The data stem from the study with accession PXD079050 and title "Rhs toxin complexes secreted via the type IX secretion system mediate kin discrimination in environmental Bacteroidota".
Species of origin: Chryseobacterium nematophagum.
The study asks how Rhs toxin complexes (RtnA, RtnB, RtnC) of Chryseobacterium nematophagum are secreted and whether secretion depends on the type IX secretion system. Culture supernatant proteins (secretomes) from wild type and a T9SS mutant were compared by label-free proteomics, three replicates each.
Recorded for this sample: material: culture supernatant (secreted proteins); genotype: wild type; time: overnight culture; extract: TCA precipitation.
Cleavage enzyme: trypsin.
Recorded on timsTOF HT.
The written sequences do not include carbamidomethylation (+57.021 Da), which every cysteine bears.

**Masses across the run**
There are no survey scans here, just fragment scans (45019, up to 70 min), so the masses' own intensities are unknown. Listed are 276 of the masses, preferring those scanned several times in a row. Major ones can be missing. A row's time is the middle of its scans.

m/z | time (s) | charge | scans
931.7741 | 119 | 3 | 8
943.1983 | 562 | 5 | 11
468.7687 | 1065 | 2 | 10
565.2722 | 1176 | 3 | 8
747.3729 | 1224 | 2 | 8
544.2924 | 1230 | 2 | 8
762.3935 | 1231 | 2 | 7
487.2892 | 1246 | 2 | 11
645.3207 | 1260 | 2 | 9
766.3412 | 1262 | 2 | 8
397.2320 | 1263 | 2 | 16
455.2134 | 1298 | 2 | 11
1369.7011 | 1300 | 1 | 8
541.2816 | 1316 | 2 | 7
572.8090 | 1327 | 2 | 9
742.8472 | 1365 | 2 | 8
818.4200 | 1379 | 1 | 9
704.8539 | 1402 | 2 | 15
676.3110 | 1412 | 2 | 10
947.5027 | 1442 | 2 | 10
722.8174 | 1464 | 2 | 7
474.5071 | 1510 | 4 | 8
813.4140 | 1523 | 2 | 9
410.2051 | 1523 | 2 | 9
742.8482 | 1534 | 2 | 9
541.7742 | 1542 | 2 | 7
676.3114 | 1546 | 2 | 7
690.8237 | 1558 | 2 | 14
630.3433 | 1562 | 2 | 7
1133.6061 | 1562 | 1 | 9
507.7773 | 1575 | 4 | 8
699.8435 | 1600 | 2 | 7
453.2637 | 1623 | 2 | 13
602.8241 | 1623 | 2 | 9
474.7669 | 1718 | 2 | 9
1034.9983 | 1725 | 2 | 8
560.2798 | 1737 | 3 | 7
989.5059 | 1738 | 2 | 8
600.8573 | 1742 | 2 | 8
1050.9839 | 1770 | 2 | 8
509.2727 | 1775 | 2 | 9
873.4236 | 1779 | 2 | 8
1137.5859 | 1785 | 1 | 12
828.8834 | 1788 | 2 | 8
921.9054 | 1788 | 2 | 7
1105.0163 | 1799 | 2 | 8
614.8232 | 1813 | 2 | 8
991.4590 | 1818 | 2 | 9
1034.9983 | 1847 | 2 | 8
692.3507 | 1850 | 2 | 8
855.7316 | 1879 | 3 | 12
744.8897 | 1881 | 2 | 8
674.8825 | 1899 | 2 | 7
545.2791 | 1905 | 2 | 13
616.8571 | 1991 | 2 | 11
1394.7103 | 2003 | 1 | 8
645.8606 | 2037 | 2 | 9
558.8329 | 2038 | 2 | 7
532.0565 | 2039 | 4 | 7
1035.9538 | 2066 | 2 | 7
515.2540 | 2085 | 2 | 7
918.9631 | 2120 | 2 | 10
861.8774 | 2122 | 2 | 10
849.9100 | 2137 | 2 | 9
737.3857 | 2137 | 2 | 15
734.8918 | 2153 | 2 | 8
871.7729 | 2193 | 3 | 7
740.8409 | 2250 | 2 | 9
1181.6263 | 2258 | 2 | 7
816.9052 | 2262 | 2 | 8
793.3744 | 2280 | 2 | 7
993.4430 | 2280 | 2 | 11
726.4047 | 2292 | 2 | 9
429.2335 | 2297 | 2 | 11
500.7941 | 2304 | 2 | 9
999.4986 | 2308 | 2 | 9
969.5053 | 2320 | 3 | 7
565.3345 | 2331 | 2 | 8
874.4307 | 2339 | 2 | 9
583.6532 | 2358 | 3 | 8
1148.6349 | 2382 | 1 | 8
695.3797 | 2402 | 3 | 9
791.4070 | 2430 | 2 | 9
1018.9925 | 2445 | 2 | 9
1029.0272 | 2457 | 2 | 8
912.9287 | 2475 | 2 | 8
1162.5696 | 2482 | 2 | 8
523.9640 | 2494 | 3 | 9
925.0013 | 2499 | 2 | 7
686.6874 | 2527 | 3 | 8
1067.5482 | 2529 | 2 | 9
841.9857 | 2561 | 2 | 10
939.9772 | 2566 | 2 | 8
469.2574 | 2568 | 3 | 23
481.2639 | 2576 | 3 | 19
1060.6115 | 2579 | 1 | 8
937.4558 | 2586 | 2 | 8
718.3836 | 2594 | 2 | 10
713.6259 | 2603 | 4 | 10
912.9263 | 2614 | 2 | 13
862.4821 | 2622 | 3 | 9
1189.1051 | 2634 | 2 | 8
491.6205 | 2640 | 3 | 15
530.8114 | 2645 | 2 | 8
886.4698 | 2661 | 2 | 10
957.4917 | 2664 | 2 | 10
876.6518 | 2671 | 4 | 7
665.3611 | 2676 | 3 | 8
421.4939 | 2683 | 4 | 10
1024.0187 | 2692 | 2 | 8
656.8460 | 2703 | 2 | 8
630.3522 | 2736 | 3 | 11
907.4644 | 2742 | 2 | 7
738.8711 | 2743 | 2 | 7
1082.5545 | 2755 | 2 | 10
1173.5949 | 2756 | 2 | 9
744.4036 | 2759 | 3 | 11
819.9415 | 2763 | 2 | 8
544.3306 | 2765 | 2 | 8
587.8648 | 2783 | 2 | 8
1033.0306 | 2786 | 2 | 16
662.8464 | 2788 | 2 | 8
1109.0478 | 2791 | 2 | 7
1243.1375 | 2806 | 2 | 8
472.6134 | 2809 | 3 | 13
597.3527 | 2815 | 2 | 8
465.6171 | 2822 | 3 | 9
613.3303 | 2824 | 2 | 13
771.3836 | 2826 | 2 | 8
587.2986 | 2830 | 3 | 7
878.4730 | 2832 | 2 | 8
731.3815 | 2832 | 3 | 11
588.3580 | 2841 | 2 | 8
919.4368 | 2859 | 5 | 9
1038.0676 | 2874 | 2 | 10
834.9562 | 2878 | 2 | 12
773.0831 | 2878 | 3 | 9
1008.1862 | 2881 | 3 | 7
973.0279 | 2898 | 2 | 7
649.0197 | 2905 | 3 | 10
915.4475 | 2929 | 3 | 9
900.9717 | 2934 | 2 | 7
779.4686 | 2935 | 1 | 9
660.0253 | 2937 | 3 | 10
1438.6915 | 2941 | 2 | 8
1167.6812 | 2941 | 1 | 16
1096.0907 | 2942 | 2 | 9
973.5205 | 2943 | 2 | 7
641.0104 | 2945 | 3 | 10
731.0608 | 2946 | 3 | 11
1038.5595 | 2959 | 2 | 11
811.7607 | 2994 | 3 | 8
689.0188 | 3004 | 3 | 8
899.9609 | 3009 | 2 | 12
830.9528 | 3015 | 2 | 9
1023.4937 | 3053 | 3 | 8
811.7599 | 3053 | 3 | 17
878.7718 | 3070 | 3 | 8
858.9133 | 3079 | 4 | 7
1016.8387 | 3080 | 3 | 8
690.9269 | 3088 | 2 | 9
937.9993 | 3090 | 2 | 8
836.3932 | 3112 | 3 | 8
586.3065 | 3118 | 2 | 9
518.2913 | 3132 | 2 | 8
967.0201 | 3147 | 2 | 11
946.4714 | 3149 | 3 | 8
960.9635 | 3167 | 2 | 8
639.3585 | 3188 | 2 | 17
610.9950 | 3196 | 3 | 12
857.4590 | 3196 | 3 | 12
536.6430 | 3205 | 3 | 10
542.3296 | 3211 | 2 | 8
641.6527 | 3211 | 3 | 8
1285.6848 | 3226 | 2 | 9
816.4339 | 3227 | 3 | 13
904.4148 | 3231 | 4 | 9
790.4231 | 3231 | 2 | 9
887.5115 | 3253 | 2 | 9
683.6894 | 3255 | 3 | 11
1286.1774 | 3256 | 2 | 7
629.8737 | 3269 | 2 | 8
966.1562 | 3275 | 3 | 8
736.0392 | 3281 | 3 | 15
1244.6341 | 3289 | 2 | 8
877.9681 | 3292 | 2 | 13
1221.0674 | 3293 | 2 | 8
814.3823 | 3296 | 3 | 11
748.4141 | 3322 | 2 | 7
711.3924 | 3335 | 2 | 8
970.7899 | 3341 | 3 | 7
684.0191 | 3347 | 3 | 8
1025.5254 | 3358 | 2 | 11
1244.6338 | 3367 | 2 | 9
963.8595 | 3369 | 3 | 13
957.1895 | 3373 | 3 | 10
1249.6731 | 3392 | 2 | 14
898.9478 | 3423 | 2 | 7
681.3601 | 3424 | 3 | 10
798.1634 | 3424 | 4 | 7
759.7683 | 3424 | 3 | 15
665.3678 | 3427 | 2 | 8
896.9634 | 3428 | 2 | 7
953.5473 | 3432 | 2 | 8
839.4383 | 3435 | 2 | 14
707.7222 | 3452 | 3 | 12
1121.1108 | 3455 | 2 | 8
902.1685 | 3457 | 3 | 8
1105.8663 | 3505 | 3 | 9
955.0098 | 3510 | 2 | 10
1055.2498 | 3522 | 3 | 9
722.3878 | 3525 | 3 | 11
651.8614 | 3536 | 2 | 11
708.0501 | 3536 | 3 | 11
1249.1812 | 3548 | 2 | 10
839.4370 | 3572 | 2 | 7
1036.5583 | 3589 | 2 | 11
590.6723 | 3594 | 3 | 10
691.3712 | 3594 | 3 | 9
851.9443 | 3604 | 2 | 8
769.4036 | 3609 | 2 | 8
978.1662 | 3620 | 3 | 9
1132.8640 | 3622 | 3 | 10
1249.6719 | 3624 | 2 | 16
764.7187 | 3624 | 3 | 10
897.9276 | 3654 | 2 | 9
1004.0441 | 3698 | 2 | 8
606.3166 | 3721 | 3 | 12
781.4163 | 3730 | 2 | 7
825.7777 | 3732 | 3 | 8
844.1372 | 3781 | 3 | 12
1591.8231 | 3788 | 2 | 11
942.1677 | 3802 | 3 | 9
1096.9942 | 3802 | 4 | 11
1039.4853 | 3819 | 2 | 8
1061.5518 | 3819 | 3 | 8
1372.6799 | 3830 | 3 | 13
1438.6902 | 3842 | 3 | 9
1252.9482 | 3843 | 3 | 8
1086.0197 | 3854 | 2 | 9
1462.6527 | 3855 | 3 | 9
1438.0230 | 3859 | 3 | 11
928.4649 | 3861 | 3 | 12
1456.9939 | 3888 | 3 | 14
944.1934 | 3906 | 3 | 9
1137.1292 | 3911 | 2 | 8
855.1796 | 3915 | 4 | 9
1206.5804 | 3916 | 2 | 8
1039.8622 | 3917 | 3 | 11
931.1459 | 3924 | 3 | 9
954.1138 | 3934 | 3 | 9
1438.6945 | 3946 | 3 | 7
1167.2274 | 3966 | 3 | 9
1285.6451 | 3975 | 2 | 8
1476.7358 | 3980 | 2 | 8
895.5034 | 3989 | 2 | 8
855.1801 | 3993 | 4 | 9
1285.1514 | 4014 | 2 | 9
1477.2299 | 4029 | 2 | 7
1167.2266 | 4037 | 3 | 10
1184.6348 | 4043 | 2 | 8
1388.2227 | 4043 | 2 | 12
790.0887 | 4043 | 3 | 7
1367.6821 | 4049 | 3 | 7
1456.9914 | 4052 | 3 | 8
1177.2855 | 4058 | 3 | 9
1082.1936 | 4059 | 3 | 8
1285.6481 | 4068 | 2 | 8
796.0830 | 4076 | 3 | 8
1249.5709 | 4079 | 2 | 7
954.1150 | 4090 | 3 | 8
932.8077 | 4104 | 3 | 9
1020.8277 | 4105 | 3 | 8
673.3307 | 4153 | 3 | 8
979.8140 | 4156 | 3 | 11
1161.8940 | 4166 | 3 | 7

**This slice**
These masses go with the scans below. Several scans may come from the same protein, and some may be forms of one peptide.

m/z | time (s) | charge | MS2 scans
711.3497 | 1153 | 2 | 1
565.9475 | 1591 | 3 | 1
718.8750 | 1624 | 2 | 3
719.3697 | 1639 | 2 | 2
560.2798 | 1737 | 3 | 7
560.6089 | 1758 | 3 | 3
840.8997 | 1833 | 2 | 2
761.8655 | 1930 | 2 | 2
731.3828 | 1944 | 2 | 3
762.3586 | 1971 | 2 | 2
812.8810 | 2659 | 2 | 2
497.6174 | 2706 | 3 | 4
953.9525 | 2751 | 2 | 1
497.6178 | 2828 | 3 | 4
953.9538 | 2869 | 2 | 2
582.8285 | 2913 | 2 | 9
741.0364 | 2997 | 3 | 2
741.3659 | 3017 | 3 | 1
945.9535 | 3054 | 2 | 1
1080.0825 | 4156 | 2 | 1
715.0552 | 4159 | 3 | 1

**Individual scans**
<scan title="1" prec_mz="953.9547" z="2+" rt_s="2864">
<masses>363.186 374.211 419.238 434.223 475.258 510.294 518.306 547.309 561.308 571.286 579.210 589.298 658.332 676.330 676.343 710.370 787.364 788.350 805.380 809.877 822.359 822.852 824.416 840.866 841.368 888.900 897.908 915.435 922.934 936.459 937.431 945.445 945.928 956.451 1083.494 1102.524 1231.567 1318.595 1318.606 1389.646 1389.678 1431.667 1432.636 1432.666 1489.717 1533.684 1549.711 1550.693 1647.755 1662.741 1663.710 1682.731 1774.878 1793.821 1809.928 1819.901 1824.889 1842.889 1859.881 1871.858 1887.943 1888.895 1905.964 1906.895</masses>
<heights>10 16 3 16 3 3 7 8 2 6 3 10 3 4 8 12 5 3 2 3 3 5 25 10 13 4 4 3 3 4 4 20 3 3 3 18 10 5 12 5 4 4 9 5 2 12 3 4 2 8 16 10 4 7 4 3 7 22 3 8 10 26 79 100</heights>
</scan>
Matched peaks:
363.186: y3
374.211: b3
434.223: y4
475.258: b4
547.309: y5
561.308: a5
571.286: b5-H2O
589.298: b5
658.332: b6-H2O
676.330: b6
710.370: y6
787.364: b7-H2O
788.350: b7-NH3
805.380: b7
824.416: y7
840.866: y14++
841.368: y14++ iso1
888.900: y15-NH3++
937.431: y8-H2O
945.445: precursor-NH3++
1083.494: b9
1102.524: y9
1231.567: y10
1318.595: y11
1432.636: y12
1533.684: y13
1663.710: y14-NH3
1793.821: y15
1906.895: precursor
Sequence: LLM[Oxidation]TNSEFMNYLASEK - 0.99
From: Aminopeptidase N (D1632_13225, A0A3M7L965)

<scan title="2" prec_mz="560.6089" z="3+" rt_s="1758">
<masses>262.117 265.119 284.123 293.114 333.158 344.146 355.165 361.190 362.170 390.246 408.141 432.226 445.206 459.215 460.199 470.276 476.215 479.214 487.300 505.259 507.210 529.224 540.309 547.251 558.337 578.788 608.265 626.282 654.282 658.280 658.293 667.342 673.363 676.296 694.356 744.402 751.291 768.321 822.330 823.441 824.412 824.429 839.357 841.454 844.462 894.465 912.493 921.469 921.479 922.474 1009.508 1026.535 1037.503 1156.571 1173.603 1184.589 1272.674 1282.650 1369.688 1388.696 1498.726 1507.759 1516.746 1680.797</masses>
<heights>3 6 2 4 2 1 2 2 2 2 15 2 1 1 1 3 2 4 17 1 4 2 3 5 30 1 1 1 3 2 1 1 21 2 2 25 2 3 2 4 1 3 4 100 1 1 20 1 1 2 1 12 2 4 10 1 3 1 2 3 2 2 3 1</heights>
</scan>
Matched peaks:
262.117: FN internal
265.119: a2
284.123: PAD internal
293.114: b2
333.158: FNA internal
344.146: EN[Deamidated]V internal
355.165: APAD internal
361.190: VFN internal
362.170: N[Deamidated]VF internal
390.246: y3
408.141: b3
432.226: VFNA internal
470.276: y4-NH3
476.215: N[Deamidated]VFN internal
479.214: a4
487.300: y4
505.259: y10-NH3++
507.210: b4
558.337: y5
578.788: y11-NH3++
626.282: a5
654.282: b5
673.363: y6
694.356: y13++
744.402: y7
751.291: b6-NH3
768.321: b6
822.330: b7-NH3
823.441: y8-H2O
824.429: y8-NH3
839.357: b7
841.454: y8
912.493: y9
1009.508: y10-NH3
1026.535: y10
1156.571: y11-NH3
1173.603: y11
1272.674: y12
1369.688: y13-H2O
1498.726: y14-H2O
1516.746: y14
Sequence: YEN[Deamidated]VFNAPADAPSKR - 0.99
From: DUF4377 domain-containing protein (D1632_17330, A0A3M7L5R5)

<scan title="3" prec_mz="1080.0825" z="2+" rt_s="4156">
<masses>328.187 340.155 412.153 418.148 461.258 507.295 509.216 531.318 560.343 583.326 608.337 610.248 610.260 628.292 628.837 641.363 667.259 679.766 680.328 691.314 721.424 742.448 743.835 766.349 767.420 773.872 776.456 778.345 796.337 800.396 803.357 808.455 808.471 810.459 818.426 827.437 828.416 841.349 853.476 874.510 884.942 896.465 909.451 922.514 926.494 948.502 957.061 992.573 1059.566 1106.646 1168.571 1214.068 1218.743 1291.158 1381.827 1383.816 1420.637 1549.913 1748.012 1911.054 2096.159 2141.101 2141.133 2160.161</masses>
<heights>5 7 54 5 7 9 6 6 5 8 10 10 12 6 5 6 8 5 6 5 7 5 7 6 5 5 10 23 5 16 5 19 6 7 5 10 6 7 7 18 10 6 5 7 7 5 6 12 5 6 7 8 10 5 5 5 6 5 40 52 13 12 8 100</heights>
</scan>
Matched peaks:
412.153: b3
507.295: y4
509.216: b4
608.337: y5
610.260: b5
721.424: y6
778.345: b7
808.455: y7
874.510: y16++
992.573: y9
1218.743: y11
1381.827: y12
1549.913: y14
1748.012: y16
1911.054: y17
Sequence: TM[Oxidation]YPTPAYLIALSITNFVK - 0.99
From: Aminopeptidase N (D1632_13225, A0A3M7L965)

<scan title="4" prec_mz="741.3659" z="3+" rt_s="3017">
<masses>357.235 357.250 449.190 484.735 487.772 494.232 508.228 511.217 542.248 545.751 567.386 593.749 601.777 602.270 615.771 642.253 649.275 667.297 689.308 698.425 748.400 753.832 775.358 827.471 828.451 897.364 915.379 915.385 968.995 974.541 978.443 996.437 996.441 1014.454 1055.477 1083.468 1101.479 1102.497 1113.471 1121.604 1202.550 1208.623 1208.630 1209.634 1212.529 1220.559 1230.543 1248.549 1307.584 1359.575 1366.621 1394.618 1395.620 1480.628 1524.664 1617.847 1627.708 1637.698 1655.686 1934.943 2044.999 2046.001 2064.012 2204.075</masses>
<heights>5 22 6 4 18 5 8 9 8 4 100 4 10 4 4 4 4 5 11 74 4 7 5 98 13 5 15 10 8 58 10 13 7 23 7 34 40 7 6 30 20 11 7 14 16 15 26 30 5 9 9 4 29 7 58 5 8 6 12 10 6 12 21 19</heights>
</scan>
Matched peaks:
357.250: y3
449.190: b9-H2O++
487.772: y8++
511.217: SFFE internal
567.386: y5
615.771: b12-H2O++
689.308: b13-H2O++
698.425: y6
753.832: b14-H2O++
827.471: y7
897.364: b9-H2O
915.379: b9
974.541: y8
996.437: b10-H2O
1014.454: b10
1083.468: b11-H2O
1101.479: b11
1121.604: y9
1208.630: y10
1220.559: a12
1230.543: b12-H2O
1248.549: b12
1395.620: b13
1524.664: b14
1627.708: a15
1637.698: b15-H2O
1655.686: b15
2046.001: y18-H2O
2064.012: y18
Sequence: ASQ[Deamidated]TQSHSSVSFFEMPLPIK - 0.50; or ASQTQ[Deamidated]SHSSVSFFEMPLPIK - 0.40
The peaks do not settle the modification site.
From: Aminopeptidase N (D1632_13225, A0A3M7L965)

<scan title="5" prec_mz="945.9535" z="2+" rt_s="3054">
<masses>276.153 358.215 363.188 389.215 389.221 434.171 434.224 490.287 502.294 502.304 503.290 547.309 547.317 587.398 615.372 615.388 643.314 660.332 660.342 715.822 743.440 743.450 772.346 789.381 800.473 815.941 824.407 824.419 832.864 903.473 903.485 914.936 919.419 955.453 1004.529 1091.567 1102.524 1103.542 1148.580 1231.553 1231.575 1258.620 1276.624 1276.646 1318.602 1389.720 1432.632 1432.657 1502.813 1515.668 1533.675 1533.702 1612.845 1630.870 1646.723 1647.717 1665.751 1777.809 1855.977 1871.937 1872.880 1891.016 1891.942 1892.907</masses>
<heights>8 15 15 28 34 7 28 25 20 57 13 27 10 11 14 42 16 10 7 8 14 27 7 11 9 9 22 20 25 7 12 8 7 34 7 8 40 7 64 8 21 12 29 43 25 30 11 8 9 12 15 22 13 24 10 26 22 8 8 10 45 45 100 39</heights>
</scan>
Compared with scan 1, this peptide measures about 16.00 Da lighter. The peaks in common include that scan's y4, y5, y7, y9, y10, y11, y12 and y13. Moved by the same mass, divided by the ion's charge: that scan's b3 to 358.215, b6 to 660.342, b7 to 789.381, y14++ to 832.864, y15 to 1777.809.
Matched peaks:
276.153: y2
358.215: b3
363.188: y3
434.171: MTNS internal
434.224: y4
547.309: y5
643.314: b6-NH3
660.342: b6
772.346: b7-NH3
789.381: b7
824.419: y7
832.864: y14++
919.419: b8-NH3
955.453: y8
1102.524: y9
1231.575: y10
1318.602: y11
1432.632: y12
1515.668: y13-H2O
1533.702: y13
1646.723: y14-H2O
1647.717: y14-NH3
1777.809: y15
Sequence: LLMTNSEFMNYLASEK - 0.99
From: Aminopeptidase N (D1632_13225, A0A3M7L965)
Another precursor seems to contribute: FIQLIQGSTGNEITIEK, 2+, precursor 946.01. Ions: b3 389.221, y4 490.287, b4 502.304, b5 615.388, b6 743.450, y8 903.473, y9 1004.529, y11 1148.580, y12 1276.646, y13 1389.720, y14 1502.813, y15 1630.870

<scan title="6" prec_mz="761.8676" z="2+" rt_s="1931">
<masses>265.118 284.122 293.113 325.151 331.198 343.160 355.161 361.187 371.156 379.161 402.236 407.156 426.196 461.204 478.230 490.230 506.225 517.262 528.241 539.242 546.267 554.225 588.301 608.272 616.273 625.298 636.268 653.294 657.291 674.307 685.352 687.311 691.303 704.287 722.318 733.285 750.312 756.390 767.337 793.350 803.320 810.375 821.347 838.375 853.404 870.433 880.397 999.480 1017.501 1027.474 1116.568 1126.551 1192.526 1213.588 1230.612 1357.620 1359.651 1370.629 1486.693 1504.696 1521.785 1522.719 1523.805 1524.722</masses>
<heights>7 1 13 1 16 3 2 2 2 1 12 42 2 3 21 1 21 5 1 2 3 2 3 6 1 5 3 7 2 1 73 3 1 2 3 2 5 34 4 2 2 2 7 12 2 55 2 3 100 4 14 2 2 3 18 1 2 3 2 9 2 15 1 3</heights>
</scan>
Matched peaks:
265.118: a2
284.122: PAD internal
293.113: b2
325.151: ENV-H2O internal
331.198: y3
343.160: ENV internal
355.161: APAD internal
361.187: NVF internal
371.156: DAPS internal
379.161: a3
402.236: y4
407.156: b3
478.230: a4
490.230: ENVF internal
506.225: b4
517.262: y5
588.301: y6
625.298: a5
636.268: b5-NH3
653.294: b5
685.352: y7
750.312: b6-NH3
756.390: y8
767.337: b6
810.375: a7
821.347: b7-NH3
838.375: b7
853.404: y9-NH3
870.433: y9
1017.501: y10
1116.568: y11
1192.526: b11
1213.588: y12-NH3
1230.612: y12
1359.651: y13
1522.719: precursor
Sequence: YENVFNAPADAPSK - 0.99
From: DUF4377 domain-containing protein (D1632_17330, A0A3M7L5R5)

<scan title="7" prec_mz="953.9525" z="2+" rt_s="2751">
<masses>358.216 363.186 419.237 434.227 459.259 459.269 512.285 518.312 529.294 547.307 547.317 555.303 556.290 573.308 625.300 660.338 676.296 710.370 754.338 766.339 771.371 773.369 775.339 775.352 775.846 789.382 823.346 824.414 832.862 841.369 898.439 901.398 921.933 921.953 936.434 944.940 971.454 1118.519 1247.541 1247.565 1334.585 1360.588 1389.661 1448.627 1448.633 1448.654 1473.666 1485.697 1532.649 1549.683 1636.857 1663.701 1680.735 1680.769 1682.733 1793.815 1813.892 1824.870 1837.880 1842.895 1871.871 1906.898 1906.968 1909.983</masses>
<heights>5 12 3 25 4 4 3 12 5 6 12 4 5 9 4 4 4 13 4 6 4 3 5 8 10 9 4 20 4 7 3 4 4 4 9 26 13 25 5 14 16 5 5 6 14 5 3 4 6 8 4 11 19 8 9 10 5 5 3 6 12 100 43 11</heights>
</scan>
Same precursor as scan 1, but 2 min earlier. A modification may sit on another residue here, which would move the fragments between the two sites. Shared peaks include scan 1's y3, y4, y5, y6, y7 and y15.
Matched peaks:
358.216: b3
363.186: y3
434.227: y4
459.259: b4
529.294: y5-H2O
547.307: y5
555.303: b5-H2O
556.290: b5-NH3
573.308: b5
660.338: b6
710.370: y6
766.339: y13-H2O++
771.371: b7-H2O
775.352: y13++
775.846: y13++ iso1
789.382: b7
824.414: y7
921.953: precursor-CH4SO++
936.434: b8
944.940: precursor-H2O++
971.454: y8
1118.519: y9
1247.565: y10
1334.585: y11
1360.588: b11
1448.633: y12
1473.666: b12
1532.649: y13-NH3
1549.683: y13
1663.701: y14-NH3
1680.735: y14
1793.815: y15
1906.898: precursor
Sequence: LLMTNSEFM[Oxidation]NYLASEK - 0.99
From: Aminopeptidase N (D1632_13225, A0A3M7L965)

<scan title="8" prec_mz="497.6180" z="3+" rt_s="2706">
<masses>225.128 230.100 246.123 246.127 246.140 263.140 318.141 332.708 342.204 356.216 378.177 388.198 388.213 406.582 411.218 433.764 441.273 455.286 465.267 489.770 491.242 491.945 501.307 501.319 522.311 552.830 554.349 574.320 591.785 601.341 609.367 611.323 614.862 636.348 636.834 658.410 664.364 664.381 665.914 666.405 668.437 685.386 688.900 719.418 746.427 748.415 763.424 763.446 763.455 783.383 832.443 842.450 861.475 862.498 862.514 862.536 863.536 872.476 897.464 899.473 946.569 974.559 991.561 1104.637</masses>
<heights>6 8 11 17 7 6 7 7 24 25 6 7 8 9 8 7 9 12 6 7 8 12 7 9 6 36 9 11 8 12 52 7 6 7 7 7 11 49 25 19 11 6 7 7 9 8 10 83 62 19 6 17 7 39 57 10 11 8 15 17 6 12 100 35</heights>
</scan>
Matched peaks:
246.127: a2
263.140: VY internal
342.204: LEV internal
406.582: y10+++
441.273: LEVV internal
455.286: LLEV internal
491.945: precursor-NH3+++
501.319: y4
552.830: y9++
609.367: y10++
611.323: b5-H2O
664.364: b11-NH3++
664.381: y5
665.914: y11++
746.427: y6-NH3
763.446: y6
862.514: y7
991.561: y8
1104.637: y9
Sequence: CILLEVVYRTPK - 0.99
From: DUF4377 domain-containing protein (D1632_17330, A0A3M7L5R5)

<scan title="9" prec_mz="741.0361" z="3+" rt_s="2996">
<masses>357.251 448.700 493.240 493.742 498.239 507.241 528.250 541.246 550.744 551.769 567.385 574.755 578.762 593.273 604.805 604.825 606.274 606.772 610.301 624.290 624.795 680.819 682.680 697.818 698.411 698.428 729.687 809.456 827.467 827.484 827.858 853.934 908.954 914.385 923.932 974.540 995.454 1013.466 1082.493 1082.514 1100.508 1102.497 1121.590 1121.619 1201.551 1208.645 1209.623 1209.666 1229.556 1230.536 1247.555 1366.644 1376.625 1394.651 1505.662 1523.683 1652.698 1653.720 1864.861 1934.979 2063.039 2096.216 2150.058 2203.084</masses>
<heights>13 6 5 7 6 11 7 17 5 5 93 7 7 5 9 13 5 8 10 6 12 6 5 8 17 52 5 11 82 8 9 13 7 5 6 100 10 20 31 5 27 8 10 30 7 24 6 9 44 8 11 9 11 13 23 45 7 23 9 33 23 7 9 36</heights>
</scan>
Matched peaks:
357.251: y3
448.700: b9-H2O++
498.239: b5-H2O
507.241: b10++
550.744: b11++
567.385: y5
604.825: y10++
624.290: b12++
697.818: b13++
698.428: y6
809.456: y7-H2O
827.467: y7
827.858: b15++
908.954: y16-NH3++
914.385: b9
923.932: b17-H2O++
974.540: y8
995.454: b10-H2O
1013.466: b10
1082.493: b11-H2O
1100.508: b11
1121.619: y9
1208.645: y10
1229.556: b12-H2O
1230.536: b12-NH3
1247.555: b12
1366.644: a13
1376.625: b13-H2O
1394.651: b13
1505.662: b14-H2O
1523.683: b14
1864.861: b17
1934.979: y17
2063.039: y18
2150.058: y19
Sequence: ASQTQSHSSVSFFEMPLPIK - 0.99
From: Aminopeptidase N (D1632_13225, A0A3M7L965)

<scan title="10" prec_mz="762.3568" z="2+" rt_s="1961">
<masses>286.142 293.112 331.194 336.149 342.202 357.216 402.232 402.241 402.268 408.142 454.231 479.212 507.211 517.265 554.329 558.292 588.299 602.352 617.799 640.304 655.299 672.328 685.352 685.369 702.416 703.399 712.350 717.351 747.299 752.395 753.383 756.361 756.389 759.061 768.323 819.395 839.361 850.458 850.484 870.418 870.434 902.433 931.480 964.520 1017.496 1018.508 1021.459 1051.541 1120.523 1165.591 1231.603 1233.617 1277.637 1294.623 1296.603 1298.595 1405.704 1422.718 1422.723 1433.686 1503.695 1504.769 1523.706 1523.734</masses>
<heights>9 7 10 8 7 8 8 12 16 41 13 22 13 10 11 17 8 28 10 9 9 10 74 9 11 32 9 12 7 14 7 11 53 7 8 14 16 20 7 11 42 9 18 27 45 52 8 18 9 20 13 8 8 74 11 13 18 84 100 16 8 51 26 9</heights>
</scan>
Compared with scan 6, the neutral mass is about 0.98 Da heavier. The peaks in common include scan 6's y3, y4, y5, y6, y7, y8, y9 and y10. Moved by the same mass: that scan's b3 to 408.142, b4 to 507.211, b6 to 768.323, b7 to 839.361, y12 to 1231.603.
Matched peaks:
293.112: b2
331.194: y3
402.232: y4
408.142: b3
479.212: a4
507.211: b4
517.265: y5
588.299: y6
685.352: y7
756.389: y8
768.323: b6
839.361: b7
870.434: y9
1017.496: y10
1018.508: y10 iso1
1231.603: y12
1523.706: precursor
Sequence: YEN[Deamidated]VFNAPADAPSK - 0.99
From: DUF4377 domain-containing protein (D1632_17330, A0A3M7L5R5)

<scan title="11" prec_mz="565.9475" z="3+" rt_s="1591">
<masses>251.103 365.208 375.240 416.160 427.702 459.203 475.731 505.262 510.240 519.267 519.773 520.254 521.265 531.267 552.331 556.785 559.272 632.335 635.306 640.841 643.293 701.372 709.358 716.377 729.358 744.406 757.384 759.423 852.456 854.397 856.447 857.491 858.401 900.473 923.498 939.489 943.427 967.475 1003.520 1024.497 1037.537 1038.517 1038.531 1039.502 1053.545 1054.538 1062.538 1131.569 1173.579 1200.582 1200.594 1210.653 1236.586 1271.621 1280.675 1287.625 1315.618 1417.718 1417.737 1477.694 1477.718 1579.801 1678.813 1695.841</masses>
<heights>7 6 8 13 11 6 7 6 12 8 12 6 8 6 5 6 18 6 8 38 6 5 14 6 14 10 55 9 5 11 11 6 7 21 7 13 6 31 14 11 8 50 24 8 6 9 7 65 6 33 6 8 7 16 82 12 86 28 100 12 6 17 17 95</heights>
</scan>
Matched peaks:
251.103: a2
416.160: b3
427.702: b7++
475.731: b8-NH3++
632.335: y11-NH3++
640.841: y11++
643.293: b5
709.358: y12++
729.358: y6
854.397: b7
967.475: b8
1038.517: b9
1053.545: y9
1280.675: y11
1287.625: a11
1315.618: b11
1417.737: y12
Sequence: DYHARPNLAYNYAK - 0.99
From: Aminopeptidase N (D1632_13225, A0A3M7L965)

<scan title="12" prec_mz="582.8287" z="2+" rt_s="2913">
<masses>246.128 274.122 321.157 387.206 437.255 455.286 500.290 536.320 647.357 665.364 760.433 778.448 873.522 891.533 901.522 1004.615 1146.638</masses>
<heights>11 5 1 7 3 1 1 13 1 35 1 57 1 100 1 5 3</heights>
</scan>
Relative to scan 8, the neutral mass is about 326.19 Da lighter. Moved by the same mass: scan 8's y6 to 437.255 (y3 here), y7 to 536.320 (y4 here), y8 to 665.364 (y5 here), y9 to 778.448 (y6 here).
Matched peaks:
246.128: a2
274.122: b2
321.157: y2-NH3
387.206: b3
437.255: y3
455.286: LLEV internal
500.290: b4
536.320: y4
647.357: y5-H2O
665.364: y5
760.433: y6-H2O
778.448: y6
873.522: y7-H2O
891.533: y7
1004.615: y8
Sequence: CILLEVVYR - 0.99
From: DUF4377 domain-containing protein (D1632_17330, A0A3M7L5R5)

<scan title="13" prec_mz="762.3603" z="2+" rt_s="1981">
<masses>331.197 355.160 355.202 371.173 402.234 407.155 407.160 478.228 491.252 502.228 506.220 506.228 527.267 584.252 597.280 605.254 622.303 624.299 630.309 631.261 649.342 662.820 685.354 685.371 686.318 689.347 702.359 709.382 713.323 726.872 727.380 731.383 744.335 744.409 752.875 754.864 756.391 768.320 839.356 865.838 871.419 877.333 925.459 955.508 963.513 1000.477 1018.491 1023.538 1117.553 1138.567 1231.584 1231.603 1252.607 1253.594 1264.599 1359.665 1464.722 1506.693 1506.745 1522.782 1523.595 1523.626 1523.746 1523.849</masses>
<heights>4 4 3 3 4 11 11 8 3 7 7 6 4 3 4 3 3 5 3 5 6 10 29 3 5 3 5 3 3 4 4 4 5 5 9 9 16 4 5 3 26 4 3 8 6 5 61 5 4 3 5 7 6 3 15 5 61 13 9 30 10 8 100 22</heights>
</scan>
Same precursor as scan 10 and at about the same time. A modification may sit on another residue here, which would move the fragments between the two sites. Recurring here: that scan's b6, b7, y3, y4, y7, y8 and y12.
Matched peaks:
331.197: y3
355.160: N[Deamidated]APA internal
402.234: y4
407.155: b3
478.228: a4
506.228: b4
685.354: y7
756.391: y8
768.320: b6
839.356: b7
871.419: y9
1000.477: y10-H2O
1018.491: y10
1117.553: y11
1231.603: y12
Sequence: YENVFN[Deamidated]APADAPSK - 0.99
From: DUF4377 domain-containing protein (D1632_17330, A0A3M7L5R5)

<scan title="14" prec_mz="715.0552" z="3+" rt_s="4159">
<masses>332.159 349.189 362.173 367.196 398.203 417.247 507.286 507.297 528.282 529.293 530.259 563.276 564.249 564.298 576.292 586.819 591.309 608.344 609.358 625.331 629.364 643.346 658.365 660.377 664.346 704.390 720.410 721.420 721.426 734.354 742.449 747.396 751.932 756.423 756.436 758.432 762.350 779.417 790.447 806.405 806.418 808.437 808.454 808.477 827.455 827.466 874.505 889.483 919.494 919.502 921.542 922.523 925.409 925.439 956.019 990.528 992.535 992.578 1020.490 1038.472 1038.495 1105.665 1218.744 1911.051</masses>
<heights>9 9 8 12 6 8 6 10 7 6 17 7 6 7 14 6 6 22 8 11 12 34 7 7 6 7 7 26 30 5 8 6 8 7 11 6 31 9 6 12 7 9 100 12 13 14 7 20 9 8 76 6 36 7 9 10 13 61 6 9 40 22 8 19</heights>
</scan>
Against scan 3, the neutral mass is about 16.01 Da lighter. Shared peaks include scan 3's y4, y5, y6, y7, y9, y11, y16++ and y17. Moved by the same mass: scan 3's b7 to 762.350.
Matched peaks:
332.159: PAY internal
362.173: YPT internal
367.196: PTPA internal
507.297: y4
530.259: PTPAY internal
591.309: y5-NH3
608.344: y5
629.364: PAYLIA internal
643.346: PTPAYL internal
704.390: y6-NH3
721.426: y6
734.354: a7
762.350: b7
790.447: y7-H2O
808.454: y7
874.505: y16++
921.542: y8
925.409: b8
992.578: y9
1020.490: b9-H2O
1038.495: b9
1105.665: y10
1218.744: y11
1911.051: y17
Sequence: TMYPTPAYLIALSITNFVK - 0.99
From: Aminopeptidase N (D1632_13225, A0A3M7L965)

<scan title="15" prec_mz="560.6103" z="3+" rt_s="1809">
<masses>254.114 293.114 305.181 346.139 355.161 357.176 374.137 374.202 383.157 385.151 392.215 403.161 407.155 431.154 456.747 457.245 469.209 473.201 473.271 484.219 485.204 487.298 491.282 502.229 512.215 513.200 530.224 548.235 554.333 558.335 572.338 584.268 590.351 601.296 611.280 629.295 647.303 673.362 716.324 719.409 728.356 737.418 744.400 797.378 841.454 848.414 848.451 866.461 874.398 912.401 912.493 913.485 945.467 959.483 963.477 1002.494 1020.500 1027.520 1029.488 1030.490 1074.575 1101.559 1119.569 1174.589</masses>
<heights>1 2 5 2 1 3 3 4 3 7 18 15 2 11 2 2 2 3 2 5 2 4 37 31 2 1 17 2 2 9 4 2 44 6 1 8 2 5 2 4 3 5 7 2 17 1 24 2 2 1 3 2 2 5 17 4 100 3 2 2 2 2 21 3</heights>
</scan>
The same precursor as scan 2. A modification may sit on another residue here, which would move the fragments between the two sites. Shared peaks include that scan's b2, y4, y5, y6, y7, y8 and y9.
Matched peaks:
293.114: b2
407.155: b3
456.747: y9++
487.298: y4
558.335: y5
673.362: y6
744.400: y7
841.454: y8
912.493: y9
1027.520: y10
1174.589: y11
Sequence: YENVFN[Deamidated]APADAPSKR - 0.85
From: DUF4377 domain-containing protein (D1632_17330, A0A3M7L5R5)

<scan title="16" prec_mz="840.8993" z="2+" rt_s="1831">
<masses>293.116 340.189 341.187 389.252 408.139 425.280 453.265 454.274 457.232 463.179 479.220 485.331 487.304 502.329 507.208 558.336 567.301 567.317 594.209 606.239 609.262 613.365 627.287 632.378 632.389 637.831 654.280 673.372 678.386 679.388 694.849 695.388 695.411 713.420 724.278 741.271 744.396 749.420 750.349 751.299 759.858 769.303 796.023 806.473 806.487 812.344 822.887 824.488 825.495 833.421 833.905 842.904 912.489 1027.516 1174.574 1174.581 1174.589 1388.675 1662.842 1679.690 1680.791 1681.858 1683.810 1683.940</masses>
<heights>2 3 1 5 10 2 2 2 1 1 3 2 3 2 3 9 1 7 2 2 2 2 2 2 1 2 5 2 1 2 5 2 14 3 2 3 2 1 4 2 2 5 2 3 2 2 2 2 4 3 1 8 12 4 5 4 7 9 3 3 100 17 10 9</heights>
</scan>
Relative to scan 15, this peptide measures about 0.97 Da heavier. Recurring here: scan 15's b2, y4, y5, y6, y7, y9, y10 and y11. Shifted by that mass: that scan's b3 to 408.139.
Matched peaks:
293.116: b2
408.139: b3
487.304: y4
507.208: b4
558.336: y5
654.280: b5
673.372: y6
694.849: y13++
744.396: y7
750.349: y14-H2O++
751.299: b6-H2O
769.303: b6
912.489: y9
1027.516: y10
1174.589: y11
1388.675: y13
1680.791: precursor
Sequence: YEN[Deamidated]VFN[Deamidated]APADAPSKR - 0.99
From: DUF4377 domain-containing protein (D1632_17330, A0A3M7L5R5)

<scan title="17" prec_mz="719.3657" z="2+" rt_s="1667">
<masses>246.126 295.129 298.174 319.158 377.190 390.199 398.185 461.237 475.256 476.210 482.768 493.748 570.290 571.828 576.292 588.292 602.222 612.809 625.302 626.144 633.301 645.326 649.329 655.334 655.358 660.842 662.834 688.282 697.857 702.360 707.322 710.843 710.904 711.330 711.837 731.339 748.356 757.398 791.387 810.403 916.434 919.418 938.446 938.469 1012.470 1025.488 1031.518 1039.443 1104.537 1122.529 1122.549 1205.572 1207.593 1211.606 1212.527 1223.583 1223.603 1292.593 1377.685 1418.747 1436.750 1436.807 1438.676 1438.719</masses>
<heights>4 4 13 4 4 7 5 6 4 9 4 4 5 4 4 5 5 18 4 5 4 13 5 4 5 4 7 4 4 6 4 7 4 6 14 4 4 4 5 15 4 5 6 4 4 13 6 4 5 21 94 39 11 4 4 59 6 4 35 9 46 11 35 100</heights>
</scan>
Matched peaks:
298.174: b3-H2O
319.158: y3
390.199: y4
461.237: y5
662.834: y13++
710.843: precursor-NH3++
791.387: b7
810.403: y8
938.469: y9
1025.488: y10
1031.518: b10-NH3
1104.537: y11-H2O
1122.549: y11
1205.572: y12-H2O
1223.583: y12
Sequence: ITTPSQYSVAAN[Deamidated]GK - 0.75
From: Aminopeptidase N (D1632_13225, A0A3M7L965), if the peptide is right

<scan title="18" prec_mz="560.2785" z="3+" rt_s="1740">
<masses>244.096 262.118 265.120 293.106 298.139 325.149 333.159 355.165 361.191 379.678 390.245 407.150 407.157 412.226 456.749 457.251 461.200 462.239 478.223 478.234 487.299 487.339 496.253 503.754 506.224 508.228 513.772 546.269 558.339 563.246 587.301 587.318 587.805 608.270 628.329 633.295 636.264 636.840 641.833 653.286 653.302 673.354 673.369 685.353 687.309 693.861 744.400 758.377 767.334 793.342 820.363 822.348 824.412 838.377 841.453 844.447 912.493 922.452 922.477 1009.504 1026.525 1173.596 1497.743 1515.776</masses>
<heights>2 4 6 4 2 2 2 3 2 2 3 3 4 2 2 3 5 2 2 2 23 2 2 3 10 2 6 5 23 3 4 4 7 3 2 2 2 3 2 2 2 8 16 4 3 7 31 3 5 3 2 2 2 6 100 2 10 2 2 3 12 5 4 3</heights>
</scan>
Relative to scan 2, the neutral mass is about 0.99 Da lighter. Recurring here: scan 2's y4, y5, y6, y7, y8, y9, y10 and y11. Shifted by that mass: that scan's b3 to 407.157, b4 to 506.224, b5 to 653.286, b6 to 767.334, b7 to 838.377.
Matched peaks:
262.118: FN internal
265.120: a2
333.159: FNA internal
390.245: y3
407.157: b3
412.226: y8-H2O++
456.749: y9++
487.299: y4
506.224: b4
513.772: y10++
558.339: y5
587.301: y11++
628.329: y12-NH3++
636.264: b5-NH3
636.840: y12++
653.286: b5
673.369: y6
685.353: y13-NH3++
693.861: y13++
744.400: y7
758.377: y14++
767.334: b6
820.363: b7-H2O
824.412: y8-NH3
838.377: b7
841.453: y8
912.493: y9
1009.504: y10-NH3
1026.525: y10
1173.596: y11
1497.743: y14-H2O
1515.776: y14
Sequence: YENVFNAPADAPSKR - 0.99
From: DUF4377 domain-containing protein (D1632_17330, A0A3M7L5R5)

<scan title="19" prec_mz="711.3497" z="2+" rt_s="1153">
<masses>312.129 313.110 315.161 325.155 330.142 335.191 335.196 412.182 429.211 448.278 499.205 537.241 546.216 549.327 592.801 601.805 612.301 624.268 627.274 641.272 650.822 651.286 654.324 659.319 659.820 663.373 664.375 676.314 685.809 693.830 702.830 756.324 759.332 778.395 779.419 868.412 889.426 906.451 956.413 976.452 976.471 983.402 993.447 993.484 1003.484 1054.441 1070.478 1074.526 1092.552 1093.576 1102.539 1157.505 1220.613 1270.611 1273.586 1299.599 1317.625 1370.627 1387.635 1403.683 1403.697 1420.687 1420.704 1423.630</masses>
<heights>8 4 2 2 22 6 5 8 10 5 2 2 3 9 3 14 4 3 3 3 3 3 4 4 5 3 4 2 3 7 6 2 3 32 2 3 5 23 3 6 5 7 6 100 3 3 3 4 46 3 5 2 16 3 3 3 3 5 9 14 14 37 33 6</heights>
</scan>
Matched peaks:
312.129: b3-H2O
313.110: b3-NH3
330.142: b3
335.191: y3
412.182: b4-NH3
429.211: b4
448.278: y4
549.327: y5
601.805: y11-H2O++
627.274: b6-NH3
654.324: y12++
663.373: y6
702.830: precursor-NH3++
759.332: b7
778.395: y7
889.426: y8-NH3
906.451: y8
956.413: b9-H2O
976.452: y9-NH3
993.484: y9
1070.478: b10-NH3
1074.526: y10-H2O
1092.552: y10
1157.505: b11-NH3
1220.613: y11
Sequence: NSQVSQDNTLSTK - 0.99
From: Aminopeptidase N (D1632_13225, A0A3M7L965)

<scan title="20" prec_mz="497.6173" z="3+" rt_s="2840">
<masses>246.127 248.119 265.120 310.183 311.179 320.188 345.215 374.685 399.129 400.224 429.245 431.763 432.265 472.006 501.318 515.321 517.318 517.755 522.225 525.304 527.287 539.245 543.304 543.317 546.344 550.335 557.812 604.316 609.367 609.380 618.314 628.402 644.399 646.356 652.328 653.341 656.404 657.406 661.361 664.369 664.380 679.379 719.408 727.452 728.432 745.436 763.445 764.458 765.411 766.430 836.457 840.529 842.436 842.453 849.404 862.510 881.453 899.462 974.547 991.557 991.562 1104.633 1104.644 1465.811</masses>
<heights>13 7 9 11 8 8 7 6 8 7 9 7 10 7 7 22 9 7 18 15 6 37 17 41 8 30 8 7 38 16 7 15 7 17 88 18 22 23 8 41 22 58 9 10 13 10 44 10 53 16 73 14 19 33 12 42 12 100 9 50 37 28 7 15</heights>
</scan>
The same precursor as scan 8, but 2 min later. Shared peaks include that scan's y4, y5, y6, y7, y8, y9 and y10++.
Matched peaks:
246.127: a2
345.215: y3
431.763: y7++
501.318: y4
609.367: y10++
657.406: y11-NH3++
664.369: b11-NH3++
664.380: y5
745.436: y6-H2O
763.445: y6
862.510: y7
974.547: y8-NH3
991.557: y8
1104.644: y9
Sequence: CILLEVVYRTPK - 0.99
From: DUF4377 domain-containing protein (D1632_17330, A0A3M7L5R5)
Another precursor seems to contribute: KVSEVLALLNDYK, 3+, precursor 497.95. Ions: y4 539.245, b5 543.317, y5 652.328, b6 656.404, y6 765.411, y7 836.457

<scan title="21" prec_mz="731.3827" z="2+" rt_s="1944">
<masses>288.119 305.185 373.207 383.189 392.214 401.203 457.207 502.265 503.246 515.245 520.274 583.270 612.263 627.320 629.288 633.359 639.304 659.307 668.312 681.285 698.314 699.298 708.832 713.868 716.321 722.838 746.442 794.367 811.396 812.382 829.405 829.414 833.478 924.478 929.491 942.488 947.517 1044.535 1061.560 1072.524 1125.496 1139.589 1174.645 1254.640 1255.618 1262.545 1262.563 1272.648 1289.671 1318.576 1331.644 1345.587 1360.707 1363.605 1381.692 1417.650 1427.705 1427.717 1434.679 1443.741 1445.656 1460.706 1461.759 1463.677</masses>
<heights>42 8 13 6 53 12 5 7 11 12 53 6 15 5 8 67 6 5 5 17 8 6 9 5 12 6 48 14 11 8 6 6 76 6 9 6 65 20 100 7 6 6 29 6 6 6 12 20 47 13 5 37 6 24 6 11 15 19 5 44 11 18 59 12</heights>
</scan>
Matched peaks:
288.119: b3
305.185: y3
373.207: a4
383.189: b4-H2O
392.214: y4
401.203: b4
457.207: DLNN internal
502.265: y5-H2O
503.246: y5-NH3
515.245: b5
520.274: y5
612.263: b6-NH3
629.288: b6
633.359: y6
698.314: b7-H2O
699.298: b7-NH3
716.321: b7
746.442: y7
811.396: b8-H2O
812.382: b8-NH3
829.405: b8
833.478: y8
924.478: b9-H2O
942.488: b9
947.517: y9
1044.535: y10-NH3
1061.560: y10
1174.645: y11
1272.648: y12-NH3
1289.671: y12
1360.707: y13
1461.759: precursor
Sequence: TADLNNSLLQSTGK - 0.99
From: Aminopeptidase N (D1632_13225, A0A3M7L965)

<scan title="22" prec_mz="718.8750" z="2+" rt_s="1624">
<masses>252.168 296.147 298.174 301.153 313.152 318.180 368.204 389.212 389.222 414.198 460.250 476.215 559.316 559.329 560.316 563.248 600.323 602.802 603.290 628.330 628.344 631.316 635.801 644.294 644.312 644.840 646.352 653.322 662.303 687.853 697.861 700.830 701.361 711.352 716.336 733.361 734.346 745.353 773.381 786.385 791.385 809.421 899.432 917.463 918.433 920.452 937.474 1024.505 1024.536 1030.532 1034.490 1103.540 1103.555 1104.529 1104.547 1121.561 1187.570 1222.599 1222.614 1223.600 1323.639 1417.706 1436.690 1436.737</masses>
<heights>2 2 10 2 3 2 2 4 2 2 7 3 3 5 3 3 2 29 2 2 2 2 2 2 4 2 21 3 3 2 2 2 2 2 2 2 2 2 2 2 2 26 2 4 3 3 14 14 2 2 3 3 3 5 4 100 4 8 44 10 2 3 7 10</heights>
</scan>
Matched peaks:
298.174: b3-H2O
301.153: y3-NH3
313.152: PSQ internal
318.180: y3
389.212: y4
414.198: TPSQ internal
460.250: y5
476.215: PSQY internal
559.316: y6
563.248: PSQYS internal
602.802: y12-H2O++
603.290: y12-NH3++
628.330: b6
628.344: y7-H2O
646.352: y7
653.322: y13-H2O++
773.381: b7-H2O
791.385: b7
809.421: y8
920.452: y9-NH3
937.474: y9
1024.505: y10
1030.532: b10-H2O
1103.555: y11-H2O
1104.529: y11-NH3
1121.561: y11
1222.599: y12
1223.600: y12 iso1
1323.639: y13
1436.737: precursor
Sequence: ITTPSQYSVAANGK - 0.99
From: Aminopeptidase N (D1632_13225, A0A3M7L965)

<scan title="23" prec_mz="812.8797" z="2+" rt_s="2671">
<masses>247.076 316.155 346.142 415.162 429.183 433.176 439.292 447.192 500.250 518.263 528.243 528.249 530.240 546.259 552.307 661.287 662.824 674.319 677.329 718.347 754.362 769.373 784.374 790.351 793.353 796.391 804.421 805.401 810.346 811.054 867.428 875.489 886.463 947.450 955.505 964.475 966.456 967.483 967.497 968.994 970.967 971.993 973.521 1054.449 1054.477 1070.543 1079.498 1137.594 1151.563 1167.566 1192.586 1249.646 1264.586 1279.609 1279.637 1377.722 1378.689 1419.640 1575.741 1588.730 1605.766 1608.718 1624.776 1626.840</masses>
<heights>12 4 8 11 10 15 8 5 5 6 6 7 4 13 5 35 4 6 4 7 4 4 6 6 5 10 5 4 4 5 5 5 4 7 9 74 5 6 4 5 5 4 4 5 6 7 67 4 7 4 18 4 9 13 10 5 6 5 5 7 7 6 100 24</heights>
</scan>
Matched peaks:
247.076: b2
346.142: b3
415.162: b4-H2O
433.176: b4
518.263: a5
528.249: b5-H2O
546.259: b5
661.287: b6
674.319: PADYNI internal
796.391: y7
867.428: y8
947.450: y9-NH3
964.475: y9
1079.498: y10
1192.586: y11
1279.609: y12
1378.689: y13
Sequence: MDVSLDPADYNISGK - 0.99
From: Aminopeptidase N (D1632_13225, A0A3M7L965)

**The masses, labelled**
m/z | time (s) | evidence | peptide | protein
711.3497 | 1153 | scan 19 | NSQVSQDNTLSTK | Aminopeptidase N (A0A3M7L965)
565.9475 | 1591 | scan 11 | DYHARPNLAYNYAK | Aminopeptidase N (A0A3M7L965)
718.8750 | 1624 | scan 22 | ITTPSQYSVAANGK | Aminopeptidase N (A0A3M7L965)
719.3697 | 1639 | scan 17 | ITTPSQYSVAAN[Deamidated]GK (uncertain) | Aminopeptidase N (A0A3M7L965), if the peptide is right
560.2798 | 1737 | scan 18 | YENVFNAPADAPSKR | DUF4377 domain-containing protein (A0A3M7L5R5)
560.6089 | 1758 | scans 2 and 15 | YEN[Deamidated]VFNAPADAPSKR | DUF4377 domain-containing protein (A0A3M7L5R5)
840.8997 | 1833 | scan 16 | YEN[Deamidated]VFN[Deamidated]APADAPSKR | DUF4377 domain-containing protein (A0A3M7L5R5)
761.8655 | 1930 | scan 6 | YENVFNAPADAPSK | DUF4377 domain-containing protein (A0A3M7L5R5)
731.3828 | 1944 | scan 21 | TADLNNSLLQSTGK | Aminopeptidase N (A0A3M7L965)
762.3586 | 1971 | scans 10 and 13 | YENVFN[Deamidated]APADAPSK | DUF4377 domain-containing protein (A0A3M7L5R5)
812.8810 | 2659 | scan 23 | MDVSLDPADYNISGK | Aminopeptidase N (A0A3M7L965)
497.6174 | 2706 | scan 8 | CILLEVVYRTPK | DUF4377 domain-containing protein (A0A3M7L5R5)
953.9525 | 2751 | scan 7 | LLMTNSEFM[Oxidation]NYLASEK | Aminopeptidase N (A0A3M7L965)
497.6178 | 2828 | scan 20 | CILLEVVYRTPK | DUF4377 domain-containing protein (A0A3M7L5R5)
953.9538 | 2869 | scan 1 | LLM[Oxidation]TNSEFMNYLASEK | Aminopeptidase N (A0A3M7L965)
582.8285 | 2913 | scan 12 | CILLEVVYR | DUF4377 domain-containing protein (A0A3M7L5R5)
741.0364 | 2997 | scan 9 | ASQTQSHSSVSFFEMPLPIK | Aminopeptidase N (A0A3M7L965)
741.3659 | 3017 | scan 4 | ASQ[Deamidated]TQSHSSVSFFEMPLPIK (site uncertain) | Aminopeptidase N (A0A3M7L965)
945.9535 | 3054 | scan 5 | LLMTNSEFMNYLASEK | Aminopeptidase N (A0A3M7L965)
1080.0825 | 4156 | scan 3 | TM[Oxidation]YPTPAYLIALSITNFVK | Aminopeptidase N (A0A3M7L965)
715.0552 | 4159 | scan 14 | TMYPTPAYLIALSITNFVK | Aminopeptidase N (A0A3M7L965)

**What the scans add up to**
- Scans 1, 3, 4, 5, 7, 9, 11, 14, 19, 21, 22 and 23: 8 peptides of Aminopeptidase N (D1632_13225, A0A3M7L965). These scans cover residues 60-74, 190-203, 221-239, 360-375, 431-458, 491-510 and 555-567 of its 641 residues. Scan 17 may belong here too.
- Scans 2, 6, 8, 10, 12, 13, 15, 16, 18 and 20: 4 peptides of DUF4377 domain-containing protein (D1632_17330, A0A3M7L5R5). These scans cover residues 149-175 of its 177 residues.